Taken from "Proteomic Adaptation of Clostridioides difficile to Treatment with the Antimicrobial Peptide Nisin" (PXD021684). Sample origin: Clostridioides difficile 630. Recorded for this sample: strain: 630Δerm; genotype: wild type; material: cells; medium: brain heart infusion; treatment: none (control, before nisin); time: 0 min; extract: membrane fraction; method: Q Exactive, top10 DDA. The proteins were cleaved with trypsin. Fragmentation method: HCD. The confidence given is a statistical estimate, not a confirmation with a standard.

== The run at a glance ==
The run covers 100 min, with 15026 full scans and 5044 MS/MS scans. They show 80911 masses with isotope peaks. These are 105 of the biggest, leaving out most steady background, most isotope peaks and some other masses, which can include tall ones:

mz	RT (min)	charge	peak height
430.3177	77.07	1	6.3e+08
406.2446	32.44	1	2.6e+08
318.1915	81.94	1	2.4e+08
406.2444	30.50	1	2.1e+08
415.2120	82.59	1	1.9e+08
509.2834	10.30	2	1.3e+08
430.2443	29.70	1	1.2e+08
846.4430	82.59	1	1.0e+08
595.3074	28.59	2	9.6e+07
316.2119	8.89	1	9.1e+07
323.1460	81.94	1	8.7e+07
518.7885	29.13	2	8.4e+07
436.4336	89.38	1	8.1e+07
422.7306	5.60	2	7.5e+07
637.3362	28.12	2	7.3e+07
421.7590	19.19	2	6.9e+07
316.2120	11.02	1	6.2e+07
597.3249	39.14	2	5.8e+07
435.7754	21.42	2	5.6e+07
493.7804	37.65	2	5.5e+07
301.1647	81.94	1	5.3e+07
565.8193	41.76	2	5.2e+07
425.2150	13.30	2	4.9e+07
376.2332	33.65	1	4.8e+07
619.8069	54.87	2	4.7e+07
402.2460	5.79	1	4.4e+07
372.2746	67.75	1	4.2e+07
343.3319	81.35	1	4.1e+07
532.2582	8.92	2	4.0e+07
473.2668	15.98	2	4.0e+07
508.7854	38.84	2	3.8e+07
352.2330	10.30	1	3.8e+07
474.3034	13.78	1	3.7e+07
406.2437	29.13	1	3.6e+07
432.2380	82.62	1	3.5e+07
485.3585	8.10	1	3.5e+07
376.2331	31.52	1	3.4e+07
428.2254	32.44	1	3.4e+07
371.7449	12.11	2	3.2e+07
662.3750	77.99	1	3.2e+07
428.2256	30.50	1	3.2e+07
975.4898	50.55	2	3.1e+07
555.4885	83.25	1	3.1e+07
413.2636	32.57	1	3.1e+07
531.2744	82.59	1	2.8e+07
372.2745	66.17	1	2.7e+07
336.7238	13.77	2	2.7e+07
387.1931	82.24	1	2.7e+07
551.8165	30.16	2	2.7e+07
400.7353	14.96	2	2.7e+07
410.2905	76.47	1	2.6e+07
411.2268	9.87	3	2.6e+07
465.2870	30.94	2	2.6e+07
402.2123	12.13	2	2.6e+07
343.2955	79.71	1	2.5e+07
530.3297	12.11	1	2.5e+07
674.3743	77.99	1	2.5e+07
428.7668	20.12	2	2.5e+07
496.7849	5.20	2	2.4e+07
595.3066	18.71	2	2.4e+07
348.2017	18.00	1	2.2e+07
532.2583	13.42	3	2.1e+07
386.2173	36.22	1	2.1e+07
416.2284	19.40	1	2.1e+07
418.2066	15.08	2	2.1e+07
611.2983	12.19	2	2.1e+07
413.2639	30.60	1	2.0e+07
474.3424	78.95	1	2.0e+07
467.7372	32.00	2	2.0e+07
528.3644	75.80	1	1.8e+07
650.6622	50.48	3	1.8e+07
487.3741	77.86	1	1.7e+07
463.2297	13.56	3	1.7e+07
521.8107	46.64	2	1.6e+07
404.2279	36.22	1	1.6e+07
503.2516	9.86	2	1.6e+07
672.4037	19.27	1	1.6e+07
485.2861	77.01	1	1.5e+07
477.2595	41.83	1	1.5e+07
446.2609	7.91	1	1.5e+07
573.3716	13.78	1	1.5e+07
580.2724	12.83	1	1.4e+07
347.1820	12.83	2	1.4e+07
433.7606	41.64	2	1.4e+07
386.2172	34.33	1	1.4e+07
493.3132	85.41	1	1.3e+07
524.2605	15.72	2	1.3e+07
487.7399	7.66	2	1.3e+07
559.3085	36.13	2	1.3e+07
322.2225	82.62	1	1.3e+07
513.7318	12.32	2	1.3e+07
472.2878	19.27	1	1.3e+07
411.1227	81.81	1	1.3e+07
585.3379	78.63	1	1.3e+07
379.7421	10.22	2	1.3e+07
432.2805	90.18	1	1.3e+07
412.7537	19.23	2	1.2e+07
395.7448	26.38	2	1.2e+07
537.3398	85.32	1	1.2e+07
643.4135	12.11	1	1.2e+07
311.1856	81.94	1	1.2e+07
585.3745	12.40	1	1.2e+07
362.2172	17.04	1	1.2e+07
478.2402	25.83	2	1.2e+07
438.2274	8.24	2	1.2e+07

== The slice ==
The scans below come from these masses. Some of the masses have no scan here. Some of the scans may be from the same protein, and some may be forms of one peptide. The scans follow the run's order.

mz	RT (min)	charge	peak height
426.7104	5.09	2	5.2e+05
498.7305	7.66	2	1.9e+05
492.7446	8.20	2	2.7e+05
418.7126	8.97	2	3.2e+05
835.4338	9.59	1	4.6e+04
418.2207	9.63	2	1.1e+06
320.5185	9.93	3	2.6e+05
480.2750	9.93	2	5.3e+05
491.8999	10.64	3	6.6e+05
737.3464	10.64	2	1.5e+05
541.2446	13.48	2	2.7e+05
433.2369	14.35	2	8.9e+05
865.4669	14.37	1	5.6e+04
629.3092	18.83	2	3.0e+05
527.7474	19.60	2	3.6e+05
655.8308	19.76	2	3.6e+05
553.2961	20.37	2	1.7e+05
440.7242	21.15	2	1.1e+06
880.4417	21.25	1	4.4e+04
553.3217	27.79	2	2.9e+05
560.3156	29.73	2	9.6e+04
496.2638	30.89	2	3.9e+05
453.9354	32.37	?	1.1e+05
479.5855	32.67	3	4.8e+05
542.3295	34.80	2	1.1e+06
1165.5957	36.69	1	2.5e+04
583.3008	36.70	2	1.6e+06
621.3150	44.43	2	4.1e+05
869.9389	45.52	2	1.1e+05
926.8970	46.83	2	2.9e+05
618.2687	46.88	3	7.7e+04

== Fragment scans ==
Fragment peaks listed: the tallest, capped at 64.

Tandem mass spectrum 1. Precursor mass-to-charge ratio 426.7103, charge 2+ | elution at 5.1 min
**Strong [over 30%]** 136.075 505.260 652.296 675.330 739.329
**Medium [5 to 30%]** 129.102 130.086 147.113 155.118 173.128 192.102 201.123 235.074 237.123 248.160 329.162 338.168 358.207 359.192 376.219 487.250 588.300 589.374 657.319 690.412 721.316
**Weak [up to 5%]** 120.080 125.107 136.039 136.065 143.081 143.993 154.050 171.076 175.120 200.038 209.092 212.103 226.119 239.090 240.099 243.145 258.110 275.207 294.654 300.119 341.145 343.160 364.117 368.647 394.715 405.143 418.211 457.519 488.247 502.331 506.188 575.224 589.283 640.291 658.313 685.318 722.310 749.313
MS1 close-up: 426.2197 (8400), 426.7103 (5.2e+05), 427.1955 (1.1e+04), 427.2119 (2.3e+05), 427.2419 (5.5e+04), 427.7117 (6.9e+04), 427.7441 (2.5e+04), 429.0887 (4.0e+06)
Best match: LSM[Oxidation]EQTK
Confidence in the match: 99%
Runners-up: none
Assigned peaks:
129.102: y1-H2O
130.086: y1-NH3
147.113: y1
173.128: a2
201.123: b2
235.074: int(SM[Oxidation])
240.099: int(EQ-H2O)
248.160: y2
258.110: int(EQ)
358.207: y3-H2O
359.192: y3-NH3
364.117: int(SM[Oxidation]E)
376.219: y3
405.143: int(M[Oxidation]EQ)
487.250: y4-H2O
505.260: y4
506.188: int(M[Oxidation]EQT)
588.300: y5-CH4SO
652.296: y5
675.330: y6-CH4SO
721.316: y6-H2O
739.329: y6

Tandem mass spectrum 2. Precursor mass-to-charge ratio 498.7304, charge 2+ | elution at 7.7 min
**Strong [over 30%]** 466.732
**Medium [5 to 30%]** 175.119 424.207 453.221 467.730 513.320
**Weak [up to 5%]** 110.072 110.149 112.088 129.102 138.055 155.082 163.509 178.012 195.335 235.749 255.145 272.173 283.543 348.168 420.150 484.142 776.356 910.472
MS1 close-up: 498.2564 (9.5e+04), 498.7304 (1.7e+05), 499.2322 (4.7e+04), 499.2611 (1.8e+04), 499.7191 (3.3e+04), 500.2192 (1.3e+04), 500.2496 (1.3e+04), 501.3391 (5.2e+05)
Best match: none found

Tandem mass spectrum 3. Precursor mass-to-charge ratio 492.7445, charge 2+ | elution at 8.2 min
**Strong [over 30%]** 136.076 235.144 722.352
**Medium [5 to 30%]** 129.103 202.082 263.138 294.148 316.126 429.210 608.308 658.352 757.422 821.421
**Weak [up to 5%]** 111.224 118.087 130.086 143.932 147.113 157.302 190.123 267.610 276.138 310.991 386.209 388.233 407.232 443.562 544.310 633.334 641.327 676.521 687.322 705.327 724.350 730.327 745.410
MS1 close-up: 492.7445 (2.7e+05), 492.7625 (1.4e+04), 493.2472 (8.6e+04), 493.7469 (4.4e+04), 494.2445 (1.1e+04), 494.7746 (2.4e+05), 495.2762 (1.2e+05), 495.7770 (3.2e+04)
Best match: YVNSNIM[Oxidation]K
Confidence in the match: 99%
Runners-up: none
Assigned peaks:
129.103: y1-H2O
130.086: y1-NH3
136.076: Imm-Y
147.113: y1
202.082: int(NS)
235.144: a2
263.138: b2
276.138: y2-H2O
294.148: y2
316.126: int(NSN)
407.232: y3
429.210: int(NSNI)
544.310: y5-CH4SO
608.308: y5
658.352: y6-CH4SO
705.327: y6-NH3
722.352: y6
757.422: y7-CH4SO
821.421: y7

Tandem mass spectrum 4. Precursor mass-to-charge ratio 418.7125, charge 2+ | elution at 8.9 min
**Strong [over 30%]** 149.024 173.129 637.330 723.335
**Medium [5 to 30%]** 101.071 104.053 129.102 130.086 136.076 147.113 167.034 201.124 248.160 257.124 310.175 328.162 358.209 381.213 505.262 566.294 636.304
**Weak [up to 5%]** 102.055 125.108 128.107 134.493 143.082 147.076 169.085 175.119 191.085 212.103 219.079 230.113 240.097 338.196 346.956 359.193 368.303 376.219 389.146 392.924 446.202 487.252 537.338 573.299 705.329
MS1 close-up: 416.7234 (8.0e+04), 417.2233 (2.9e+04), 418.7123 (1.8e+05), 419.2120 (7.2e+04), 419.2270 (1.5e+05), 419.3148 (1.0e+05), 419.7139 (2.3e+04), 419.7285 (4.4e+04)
Relative to scan 1, the neutral mass is about 16.00 Da lighter. Recurring here: scan 1's b2, y1, y2, y3 and y4. Shifted by that mass: scan 1's y5 to 636.304, y6 to 723.335.
Best match: LSMEQTK
Confidence in the match: 99%
Runners-up: none
Assigned peaks:
101.071: Imm-Q
102.055: Imm-E
104.053: Imm-M
129.102: y1-H2O
130.086: y1-NH3
147.113: y1
173.129: a2
191.085: int(SM-CO)
201.124: b2
212.103: int(QT-H2O)
219.079: int(SM)
230.113: int(QT)
248.160: y2
358.209: y3-H2O
359.193: y3-NH3
376.219: y3
389.146: int(MEQ)
487.252: y4-H2O
505.262: y4
636.304: y5
705.329: y6-H2O
723.335: y6

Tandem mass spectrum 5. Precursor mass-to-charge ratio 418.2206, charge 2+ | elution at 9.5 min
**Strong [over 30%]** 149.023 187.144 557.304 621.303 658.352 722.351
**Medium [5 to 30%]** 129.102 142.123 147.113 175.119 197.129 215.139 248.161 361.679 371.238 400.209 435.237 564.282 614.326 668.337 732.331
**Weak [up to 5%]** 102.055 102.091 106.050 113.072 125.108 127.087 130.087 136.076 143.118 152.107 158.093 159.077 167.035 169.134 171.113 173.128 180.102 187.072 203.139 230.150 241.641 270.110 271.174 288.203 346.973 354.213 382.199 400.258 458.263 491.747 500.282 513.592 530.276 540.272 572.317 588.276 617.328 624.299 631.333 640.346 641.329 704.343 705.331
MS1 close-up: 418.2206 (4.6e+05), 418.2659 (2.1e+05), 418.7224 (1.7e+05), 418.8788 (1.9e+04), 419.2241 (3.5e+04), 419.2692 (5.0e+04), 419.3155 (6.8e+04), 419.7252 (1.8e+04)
Best match: ITGEM[Oxidation]LR
Confidence in the match: 99%
Runners-up: none
Assigned peaks:
102.055: Imm-E
158.093: y1-NH3
175.119: y1
187.144: a2
197.129: b2-H2O
215.139: b2
271.174: y2-NH3
288.203: y2
361.679: y6 2+
371.238: y3-CH4SO
435.237: y3
500.282: y4-CH4SO
557.304: y5-CH4SO
564.282: y4
621.303: y5
658.352: y6-CH4SO
704.343: y6-H2O
722.351: y6

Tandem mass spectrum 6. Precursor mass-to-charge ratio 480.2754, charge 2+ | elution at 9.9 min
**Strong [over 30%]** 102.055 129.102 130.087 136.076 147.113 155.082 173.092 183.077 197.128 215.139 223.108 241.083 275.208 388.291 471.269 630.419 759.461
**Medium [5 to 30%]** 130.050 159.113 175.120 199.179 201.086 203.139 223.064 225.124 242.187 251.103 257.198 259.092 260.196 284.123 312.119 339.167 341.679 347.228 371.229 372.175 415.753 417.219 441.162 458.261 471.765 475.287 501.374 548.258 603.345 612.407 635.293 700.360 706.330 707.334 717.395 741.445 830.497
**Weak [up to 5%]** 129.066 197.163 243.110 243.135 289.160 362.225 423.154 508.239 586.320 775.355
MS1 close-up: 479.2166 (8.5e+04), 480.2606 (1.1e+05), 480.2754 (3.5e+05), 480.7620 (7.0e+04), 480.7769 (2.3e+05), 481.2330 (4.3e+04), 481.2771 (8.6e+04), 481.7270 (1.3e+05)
Best match: EAEEILKK
Confidence in the match: 99%
Runners-up: none
Assigned peaks:
102.055: a1
129.102: y1-H2O
130.087: y1-NH3
147.113: y1
173.092: a2
183.077: b2-H2O
201.086: b2
215.139: int(EI-CO)
225.124: int(EI-H2O)
241.083: int(EE-H2O)
242.187: int(LK)
243.135: int(EI)
257.198: y2-H2O
259.092: int(EE)
275.208: y2
312.119: b3-H2O
371.229: y6-H2O 2+
372.175: int(EEI)
388.291: y3
415.753: y7 2+
441.162: b4-H2O
471.269: precursor-H2O 2+
471.765: precursor-NH3 2+
501.374: y4
612.407: y5-H2O
630.419: y5
741.445: y6-H2O
759.461: y6
830.497: y7
Likely co-fragmented peptide: SYASMGAGGR, charge 2, m/z 478.72; its peaks: y1 175.120, b2 251.103, y3 289.160, y5 417.219, y6 548.258, y7 635.293, y8 706.330

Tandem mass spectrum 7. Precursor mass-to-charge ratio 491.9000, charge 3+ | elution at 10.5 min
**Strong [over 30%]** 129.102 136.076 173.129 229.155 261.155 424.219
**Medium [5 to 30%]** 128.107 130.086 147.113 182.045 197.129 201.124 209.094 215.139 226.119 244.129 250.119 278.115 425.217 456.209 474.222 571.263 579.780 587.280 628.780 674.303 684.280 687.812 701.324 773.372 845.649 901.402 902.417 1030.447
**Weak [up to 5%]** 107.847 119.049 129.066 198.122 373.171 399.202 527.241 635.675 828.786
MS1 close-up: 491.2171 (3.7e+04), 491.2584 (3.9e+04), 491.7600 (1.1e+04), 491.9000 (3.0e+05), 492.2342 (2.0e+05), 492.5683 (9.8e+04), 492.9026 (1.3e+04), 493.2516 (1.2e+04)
Best match: VTDKEAENYYNK
Confidence in the match: 99%
Runners-up: none
Assigned peaks:
129.102: y1-H2O
130.086: y1-NH3
136.076: Imm-Y
147.113: y1
173.129: a2
201.124: b2
244.129: y2-NH3
250.119: int(NY-CO)
261.155: y2
278.115: int(NY)
373.171: int(DKE)
424.219: y3
474.222: int(TDKE)
571.263: y9-NH3 2+
579.780: y9 2+
587.280: y4
628.780: y10-NH3 2+
687.812: y11 2+
701.324: y5
773.372: b7
901.402: y7
1030.447: y8

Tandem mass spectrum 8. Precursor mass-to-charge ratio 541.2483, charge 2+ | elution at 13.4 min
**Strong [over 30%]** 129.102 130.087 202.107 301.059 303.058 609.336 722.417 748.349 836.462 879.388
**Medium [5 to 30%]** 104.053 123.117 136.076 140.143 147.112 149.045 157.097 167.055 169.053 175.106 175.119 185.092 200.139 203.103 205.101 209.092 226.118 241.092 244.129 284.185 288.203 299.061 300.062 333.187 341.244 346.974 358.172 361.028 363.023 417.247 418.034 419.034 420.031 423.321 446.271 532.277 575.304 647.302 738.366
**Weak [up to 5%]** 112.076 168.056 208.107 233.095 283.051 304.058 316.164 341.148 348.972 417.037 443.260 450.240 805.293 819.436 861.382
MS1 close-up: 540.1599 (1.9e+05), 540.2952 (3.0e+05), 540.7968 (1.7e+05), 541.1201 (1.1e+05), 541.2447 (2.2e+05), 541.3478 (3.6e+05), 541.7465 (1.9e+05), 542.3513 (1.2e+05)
Best match: TTMTDDEIR
Confidence in the match: 90%
Runners-up: none
Assigned peaks:
104.053: Imm-M
175.106: a2
175.119: y1
185.092: b2-H2O
203.103: b2
288.203: y2
417.247: y3
532.277: y4
647.302: y5
748.349: y6
861.382: y7-H2O
879.388: y7

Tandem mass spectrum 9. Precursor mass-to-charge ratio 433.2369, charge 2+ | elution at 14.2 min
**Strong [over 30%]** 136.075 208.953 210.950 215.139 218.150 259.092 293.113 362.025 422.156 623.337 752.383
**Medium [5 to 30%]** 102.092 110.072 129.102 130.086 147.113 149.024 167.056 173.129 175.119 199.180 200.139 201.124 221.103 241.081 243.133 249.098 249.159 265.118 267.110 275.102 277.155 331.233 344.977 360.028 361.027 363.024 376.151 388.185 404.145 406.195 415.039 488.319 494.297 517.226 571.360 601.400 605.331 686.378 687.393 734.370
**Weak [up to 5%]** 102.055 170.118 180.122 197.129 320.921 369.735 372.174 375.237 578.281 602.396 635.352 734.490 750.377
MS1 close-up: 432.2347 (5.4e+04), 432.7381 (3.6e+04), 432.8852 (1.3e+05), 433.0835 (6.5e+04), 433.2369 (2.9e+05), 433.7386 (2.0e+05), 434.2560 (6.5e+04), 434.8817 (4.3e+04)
Best match: IEEYIAK
Confidence in the match: 99%
Runners-up: none
Assigned peaks:
102.055: Imm-E
129.102: y1-H2O
130.086: y1-NH3
136.075: Imm-Y
147.113: y1
200.139: y2-H2O
201.124: y2-NH3
215.139: a2
218.150: y2
241.081: int(EE-H2O)
243.133: b2
249.159: int(YI-CO)
259.092: int(EE)
265.118: int(EY-CO)
275.102: int(EY-H2O)
277.155: int(YI)
293.113: int(EY)
331.233: y3
372.174: b3
388.185: int(EYI-H2O)
404.145: int(EEY-H2O)
406.195: int(EYI)
422.156: int(EEY)
494.297: y4
517.226: b4-H2O
605.331: y5-H2O
623.337: y5
734.370: y6-H2O
752.383: y6

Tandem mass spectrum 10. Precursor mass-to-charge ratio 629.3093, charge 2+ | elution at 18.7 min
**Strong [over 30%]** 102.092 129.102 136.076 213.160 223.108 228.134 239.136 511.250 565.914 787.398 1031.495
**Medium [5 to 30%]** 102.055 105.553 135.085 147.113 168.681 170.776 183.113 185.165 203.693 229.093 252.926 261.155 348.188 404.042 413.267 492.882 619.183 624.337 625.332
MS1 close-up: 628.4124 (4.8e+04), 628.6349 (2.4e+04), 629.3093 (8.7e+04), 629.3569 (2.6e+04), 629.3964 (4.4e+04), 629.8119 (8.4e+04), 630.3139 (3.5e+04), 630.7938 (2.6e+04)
Best match: LNNEYIYSNK
Confidence in the match: 99%
Runners-up: none
Assigned peaks:
102.055: Imm-E
129.102: y1-H2O
136.076: Imm-Y
147.113: y1
228.134: b2
261.155: y2
348.188: y3
511.250: y4
624.337: y5
787.398: y6

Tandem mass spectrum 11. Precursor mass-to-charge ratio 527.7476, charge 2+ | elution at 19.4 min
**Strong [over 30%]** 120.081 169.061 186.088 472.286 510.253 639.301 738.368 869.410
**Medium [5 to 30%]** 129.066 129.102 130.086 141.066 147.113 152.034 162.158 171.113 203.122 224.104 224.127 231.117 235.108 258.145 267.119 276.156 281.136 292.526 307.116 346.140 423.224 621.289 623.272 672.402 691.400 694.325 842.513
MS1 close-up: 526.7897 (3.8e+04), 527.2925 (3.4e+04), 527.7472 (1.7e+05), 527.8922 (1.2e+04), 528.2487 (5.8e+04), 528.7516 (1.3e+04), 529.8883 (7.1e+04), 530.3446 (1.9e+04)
Best match: GQMVESFEK
Confidence in the match: 99%
Runners-up: none
Assigned peaks:
120.081: Imm-F
129.102: y1-H2O
130.086: y1-NH3
147.113: y1
169.061: b2-NH3
186.088: b2
203.122: int(MV-CO)
231.117: int(MV)
235.108: int(SF)
258.145: y2-H2O
276.156: y2
423.224: y3
510.253: y4
621.289: y5-H2O
639.301: y5
738.368: y6
869.410: y7

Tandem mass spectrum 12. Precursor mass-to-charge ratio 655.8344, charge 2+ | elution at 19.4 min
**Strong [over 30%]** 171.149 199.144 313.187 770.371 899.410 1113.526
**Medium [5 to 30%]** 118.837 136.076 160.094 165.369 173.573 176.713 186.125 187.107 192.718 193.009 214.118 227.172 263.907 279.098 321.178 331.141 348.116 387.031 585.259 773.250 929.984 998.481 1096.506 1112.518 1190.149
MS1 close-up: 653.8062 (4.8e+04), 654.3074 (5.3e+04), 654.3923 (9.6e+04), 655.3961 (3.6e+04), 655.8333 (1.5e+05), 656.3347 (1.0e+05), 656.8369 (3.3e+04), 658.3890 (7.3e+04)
Best match: VVNVETNSFSSK
Confidence in the match: 90%
Runners-up: none
Assigned peaks:
171.149: a2
186.125: int(VN-CO)
199.144: b2
214.118: int(VN)
313.187: b3
321.178: y3
770.371: y7
899.410: y8
998.481: y9
1112.518: y10

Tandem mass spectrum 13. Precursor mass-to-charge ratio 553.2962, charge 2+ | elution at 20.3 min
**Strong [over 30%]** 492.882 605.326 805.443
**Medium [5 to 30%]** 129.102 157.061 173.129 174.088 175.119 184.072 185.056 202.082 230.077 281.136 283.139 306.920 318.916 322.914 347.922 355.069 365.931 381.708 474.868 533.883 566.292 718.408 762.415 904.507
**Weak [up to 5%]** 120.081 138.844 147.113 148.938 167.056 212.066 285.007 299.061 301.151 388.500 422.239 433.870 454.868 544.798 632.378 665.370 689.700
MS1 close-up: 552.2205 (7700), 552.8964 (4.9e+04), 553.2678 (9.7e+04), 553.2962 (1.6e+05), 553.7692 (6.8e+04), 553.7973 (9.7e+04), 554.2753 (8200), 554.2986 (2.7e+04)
Best match: NSVSISETIR
Confidence in the match: 99%
Runners-up: none
Assigned peaks:
174.088: a2
175.119: y1
184.072: b2-H2O
185.056: b2-NH3
202.082: b2
283.139: b3-H2O
301.151: b3
605.326: y5
718.408: y6
805.443: y7
904.507: y8

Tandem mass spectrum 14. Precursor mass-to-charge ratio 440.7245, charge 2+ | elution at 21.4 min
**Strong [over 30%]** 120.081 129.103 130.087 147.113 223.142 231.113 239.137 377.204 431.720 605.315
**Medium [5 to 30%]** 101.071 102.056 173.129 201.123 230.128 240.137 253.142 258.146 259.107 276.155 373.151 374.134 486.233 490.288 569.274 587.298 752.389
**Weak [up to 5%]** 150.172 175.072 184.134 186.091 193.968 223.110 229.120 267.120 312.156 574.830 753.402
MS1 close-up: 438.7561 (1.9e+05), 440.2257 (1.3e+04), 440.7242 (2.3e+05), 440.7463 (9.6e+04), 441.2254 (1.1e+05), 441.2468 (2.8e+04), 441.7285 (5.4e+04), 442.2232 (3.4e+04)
Best match: QFDLTEK
Confidence in the match: 99%
Runners-up: none
Assigned peaks:
101.071: a1
102.056: Imm-E
120.081: Imm-F
129.103: y1-H2O
130.087: y1-NH3
147.113: y1
201.123: int(DL-CO)
229.120: int(DL)
258.146: y2-H2O
259.107: b2-NH3
276.155: y2
373.151: b3-H2O
374.134: b3-NH3
377.204: y3
431.720: precursor-H2O 2+
486.233: b4-H2O
490.288: y4
587.298: y5-H2O
605.315: y5
752.389: y6

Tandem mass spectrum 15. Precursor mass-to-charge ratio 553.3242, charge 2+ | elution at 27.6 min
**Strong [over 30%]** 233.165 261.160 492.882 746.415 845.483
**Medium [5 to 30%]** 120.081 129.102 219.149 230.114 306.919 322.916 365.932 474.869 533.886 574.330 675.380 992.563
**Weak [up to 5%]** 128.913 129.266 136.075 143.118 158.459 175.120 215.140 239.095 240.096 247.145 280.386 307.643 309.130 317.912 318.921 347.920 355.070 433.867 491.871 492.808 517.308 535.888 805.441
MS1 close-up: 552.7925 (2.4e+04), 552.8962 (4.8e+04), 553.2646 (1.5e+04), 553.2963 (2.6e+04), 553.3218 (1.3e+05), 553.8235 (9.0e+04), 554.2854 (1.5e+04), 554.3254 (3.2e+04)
Best match: IFVATGGTLAR
Confidence in the match: 99%
Runners-up: none
Assigned peaks:
120.081: Imm-F
175.120: y1
215.140: int(TL)
219.149: int(FV-CO)
230.114: int(ATG)
233.165: a2
247.145: int(FV)
261.160: b2
517.308: y5
574.330: y6
675.380: y7
746.415: y8
845.483: y9
992.563: y10

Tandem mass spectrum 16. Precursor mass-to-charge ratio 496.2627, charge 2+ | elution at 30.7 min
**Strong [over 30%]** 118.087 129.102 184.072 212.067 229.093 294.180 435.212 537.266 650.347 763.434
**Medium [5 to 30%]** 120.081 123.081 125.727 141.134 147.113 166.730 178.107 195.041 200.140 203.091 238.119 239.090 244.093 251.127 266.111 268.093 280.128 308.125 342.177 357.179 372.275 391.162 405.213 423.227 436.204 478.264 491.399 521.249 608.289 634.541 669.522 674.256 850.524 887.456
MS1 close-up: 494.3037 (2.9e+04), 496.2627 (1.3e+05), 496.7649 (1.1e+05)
Best match: NNIINEFK
Confidence in the match: 99%
Runners-up: none
Assigned peaks:
120.081: Imm-F
129.102: y1-H2O
147.113: y1
212.067: b2-NH3
229.093: b2
244.093: int(NE)
294.180: y2
342.177: b3
357.179: int(INE)
391.162: int(NEF)
405.213: y3-H2O
423.227: y3
537.266: y4
650.347: y5
763.434: y6

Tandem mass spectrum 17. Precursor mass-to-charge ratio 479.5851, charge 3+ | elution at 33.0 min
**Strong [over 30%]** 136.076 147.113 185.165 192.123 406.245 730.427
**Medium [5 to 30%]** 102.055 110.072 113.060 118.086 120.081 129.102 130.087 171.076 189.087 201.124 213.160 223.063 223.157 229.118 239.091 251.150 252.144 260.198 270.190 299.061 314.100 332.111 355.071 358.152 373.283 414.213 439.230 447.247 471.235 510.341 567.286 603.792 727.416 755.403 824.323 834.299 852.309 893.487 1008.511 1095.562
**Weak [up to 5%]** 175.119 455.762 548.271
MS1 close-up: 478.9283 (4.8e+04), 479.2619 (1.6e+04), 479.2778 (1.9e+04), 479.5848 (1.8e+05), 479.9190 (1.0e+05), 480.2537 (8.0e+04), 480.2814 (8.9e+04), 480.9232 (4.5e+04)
Best match: LVESDYGYHIIK
Confidence in the match: 99%
Runners-up: none
Assigned peaks:
102.055: Imm-E
110.072: Imm-H
129.102: y1-H2O
130.087: y1-NH3
136.076: Imm-Y
147.113: y1
185.165: a2
201.124: int(VE-CO)
213.160: b2
223.157: int(HI-CO)
229.118: int(VE)
251.150: int(HI)
260.198: y2
314.100: int(ESD-H2O)
332.111: int(ESD)
358.152: int(GYH)
373.283: y3
414.213: int(YHI)
447.247: y7 2+
471.235: int(GYHI)
510.341: y4
548.271: y9 2+
603.792: y10-H2O 2+
730.427: y6
893.487: y7
1008.511: y8
1095.562: y9

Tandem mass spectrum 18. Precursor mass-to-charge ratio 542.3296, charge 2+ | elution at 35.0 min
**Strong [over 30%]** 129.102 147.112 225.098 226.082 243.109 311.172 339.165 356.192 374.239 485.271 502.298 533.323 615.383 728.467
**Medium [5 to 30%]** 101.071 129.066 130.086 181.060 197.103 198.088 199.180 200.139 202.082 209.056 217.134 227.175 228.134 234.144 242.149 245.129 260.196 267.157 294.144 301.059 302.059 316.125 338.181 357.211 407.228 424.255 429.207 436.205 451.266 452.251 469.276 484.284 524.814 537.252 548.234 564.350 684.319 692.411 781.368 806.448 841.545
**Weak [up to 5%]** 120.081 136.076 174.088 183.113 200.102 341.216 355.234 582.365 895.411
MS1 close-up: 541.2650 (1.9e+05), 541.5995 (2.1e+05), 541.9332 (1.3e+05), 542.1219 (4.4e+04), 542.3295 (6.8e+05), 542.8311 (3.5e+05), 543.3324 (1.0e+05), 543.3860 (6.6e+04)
Best match: QNLLIQNLK
Confidence in the match: 99%
Runners-up: none
Assigned peaks:
101.071: a1
129.102: y1-H2O
130.086: y1-NH3
147.112: y1
199.180: int(LL-CO)
200.139: int(NL-CO)
225.098: b2-H2O
226.082: b2-NH3
227.175: int(LL)
228.134: int(NL)
242.149: int(IQ)
243.109: b2
260.196: y2
338.181: b3-H2O
339.165: b3-NH3
341.216: int(NLL)
355.234: int(LIQ)
356.192: b3
357.211: y3-NH3
374.239: y3
451.266: b4-H2O
452.251: b4-NH3
469.276: b4
484.284: y4-H2O
485.271: y4-NH3
502.298: y4
533.323: precursor-H2O 2+
564.350: b5-H2O
582.365: b5
615.383: y5
692.411: b6-H2O
728.467: y6
806.448: b7-H2O
841.545: y7
Likely co-fragmented peptide: NSNIVAQNPFTSDSK, charge 3, m/z 541.27; its peaks: b2 202.082, y2 234.144, b3 316.125, b4 429.207, y4 436.205, y5 537.252, y6 684.319, y7 781.368, y8 895.411

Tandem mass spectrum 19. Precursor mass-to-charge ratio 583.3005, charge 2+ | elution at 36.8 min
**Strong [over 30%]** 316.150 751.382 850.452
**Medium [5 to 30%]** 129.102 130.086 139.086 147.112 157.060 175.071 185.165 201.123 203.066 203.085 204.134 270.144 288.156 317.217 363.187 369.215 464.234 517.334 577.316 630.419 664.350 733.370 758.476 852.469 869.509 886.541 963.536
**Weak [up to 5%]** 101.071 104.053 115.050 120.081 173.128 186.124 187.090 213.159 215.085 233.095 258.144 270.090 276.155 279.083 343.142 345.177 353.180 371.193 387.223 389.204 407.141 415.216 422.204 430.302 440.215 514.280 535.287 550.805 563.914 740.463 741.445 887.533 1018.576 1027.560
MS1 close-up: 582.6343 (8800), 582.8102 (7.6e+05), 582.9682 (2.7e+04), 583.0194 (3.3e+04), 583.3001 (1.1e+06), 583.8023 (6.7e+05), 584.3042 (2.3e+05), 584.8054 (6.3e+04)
Best match: SDLVSSLTSEK
Confidence in the match: 99%
Runners-up: none
Assigned peaks:
129.102: y1-H2O
130.086: y1-NH3
147.112: y1
173.128: int(SL-CO)
175.071: a2
185.165: int(LV-CO)
201.123: int(SL)
203.066: b2
213.159: int(LV)
258.144: y2-H2O
276.155: y2
288.156: a3
316.150: b3
345.177: y3-H2O
363.187: y3
387.223: a4
389.204: int(SSLT)
415.216: b4
464.234: y4
577.316: y5
664.350: y6
733.370: y7-H2O
751.382: y7
850.452: y8
963.536: y9

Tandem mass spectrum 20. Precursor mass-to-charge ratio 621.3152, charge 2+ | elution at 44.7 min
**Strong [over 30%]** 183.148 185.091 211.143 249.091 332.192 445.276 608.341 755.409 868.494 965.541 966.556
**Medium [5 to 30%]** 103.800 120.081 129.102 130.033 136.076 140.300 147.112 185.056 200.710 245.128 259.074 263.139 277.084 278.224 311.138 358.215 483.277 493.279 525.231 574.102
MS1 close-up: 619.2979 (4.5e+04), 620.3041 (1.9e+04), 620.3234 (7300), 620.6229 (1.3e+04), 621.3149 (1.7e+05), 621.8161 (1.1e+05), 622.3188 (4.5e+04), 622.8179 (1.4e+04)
Best match: M[Oxidation]EPLFYLNAK
Confidence in the match: 99%
Runners-up: none
Assigned peaks:
120.081: Imm-F
129.102: y1-H2O
136.076: Imm-Y
147.112: y1
183.148: int(PL-CO)
211.143: int(PL)
249.091: a2
259.074: b2-H2O
277.084: b2
311.138: int(FY)
332.192: y3
358.215: int(PLF)
445.276: y4
483.277: y8 2+
608.341: y5
755.409: y6
868.494: y7
965.541: y8

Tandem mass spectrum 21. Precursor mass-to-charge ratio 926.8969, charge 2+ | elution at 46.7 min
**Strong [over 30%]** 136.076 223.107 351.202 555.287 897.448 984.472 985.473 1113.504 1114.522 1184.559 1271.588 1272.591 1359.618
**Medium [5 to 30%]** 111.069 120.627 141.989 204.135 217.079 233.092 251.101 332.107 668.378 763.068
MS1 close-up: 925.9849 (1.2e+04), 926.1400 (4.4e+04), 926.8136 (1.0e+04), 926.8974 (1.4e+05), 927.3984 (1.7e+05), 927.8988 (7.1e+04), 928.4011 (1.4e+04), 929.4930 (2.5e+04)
Best match: YSEDSSAESGGDLGFFGK
Confidence in the match: 99%
Runners-up: none
Assigned peaks:
136.076: Imm-Y
204.135: y2
217.079: int(SE)
223.107: a2
233.092: b2-H2O
251.101: b2
332.107: int(SED)
351.202: y3
555.287: y5
668.378: y6
897.448: y9
984.472: y10
1113.504: y11
1184.559: y12
1271.588: y13
1272.591: y13 M+1

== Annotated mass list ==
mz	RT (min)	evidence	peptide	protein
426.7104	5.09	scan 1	LSM[Oxidation]EQTK	Membrane protein (Q183G7)
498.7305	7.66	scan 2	no label	-
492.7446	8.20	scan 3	YVNSNIM[Oxidation]K	DUF116 domain-containing protein (Q182S3)
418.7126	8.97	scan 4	LSMEQTK	Membrane protein (Q183G7)
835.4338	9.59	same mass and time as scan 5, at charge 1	ITGEM[Oxidation]LR	prsA
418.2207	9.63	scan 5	ITGEM[Oxidation]LR	prsA
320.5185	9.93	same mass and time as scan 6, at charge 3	EAEEILKK	prsA
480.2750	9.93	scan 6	EAEEILKK	prsA
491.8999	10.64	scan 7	VTDKEAENYYNK	prsA
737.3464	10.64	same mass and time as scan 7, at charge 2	VTDKEAENYYNK	prsA
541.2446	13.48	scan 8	TTMTDDEIR	prsA
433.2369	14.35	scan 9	IEEYIAK	Membrane protein (Q183G7)
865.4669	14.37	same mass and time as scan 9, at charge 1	IEEYIAK	Membrane protein (Q183G7)
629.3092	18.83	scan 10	LNNEYIYSNK	DUF116 domain-containing protein (Q182S3)
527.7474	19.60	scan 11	GQMVESFEK	prsA
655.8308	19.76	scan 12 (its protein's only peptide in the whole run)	VVNVETNSFSSK	Lipoprotein (Q18AT3) (rests on one peptide)
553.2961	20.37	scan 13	NSVSISETIR	ABC-type transport system, permease (Q188H1)
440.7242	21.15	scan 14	QFDLTEK	prsA
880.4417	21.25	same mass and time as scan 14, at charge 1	QFDLTEK	prsA
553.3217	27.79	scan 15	IFVATGGTLAR	DUF116 domain-containing protein (Q182S3)
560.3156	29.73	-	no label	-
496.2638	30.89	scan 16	NNIINEFK	ABC-type transport system, permease (Q188H1)
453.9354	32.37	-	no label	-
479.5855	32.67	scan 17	LVESDYGYHIIK	prsA
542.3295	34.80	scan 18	QNLLIQNLK	prsA
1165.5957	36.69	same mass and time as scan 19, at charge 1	SDLVSSLTSEK	prsA
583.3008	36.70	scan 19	SDLVSSLTSEK	prsA
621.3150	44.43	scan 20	M[Oxidation]EPLFYLNAK	prsA
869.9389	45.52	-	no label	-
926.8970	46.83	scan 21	YSEDSSAESGGDLGFFGK	prsA
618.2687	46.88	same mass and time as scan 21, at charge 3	YSEDSSAESGGDLGFFGK	prsA

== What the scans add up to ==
- Scans 1, 4 and 9: 2 peptides of Membrane protein (CD630_27310, Q183G7). These scans cover residues 39-45 and 100-106 of its 133 residues.
- Scans 3, 10 and 15: 3 peptides of DUF116 domain-containing protein (CD630_25830, Q182S3). These scans cover residues 66-73, 107-116 and 170-180 of its 250 residues.
- Scans 5, 6, 7, 8, 11, 14, 17, 18, 19, 20 and 21: 11 peptides of peptidylprolyl isomerase (prsA, Q185D5). These scans cover residues 99-105, 108-126, 183-189, 211-222, 258-265, 279-305, 319-330 and 344-363 of its 380 residues.
- Scans 13 and 16: 2 peptides of ABC-type transport system, permease (CD630_21040, Q188H1). These scans cover residues 10-17 and 218-227 of its 531 residues.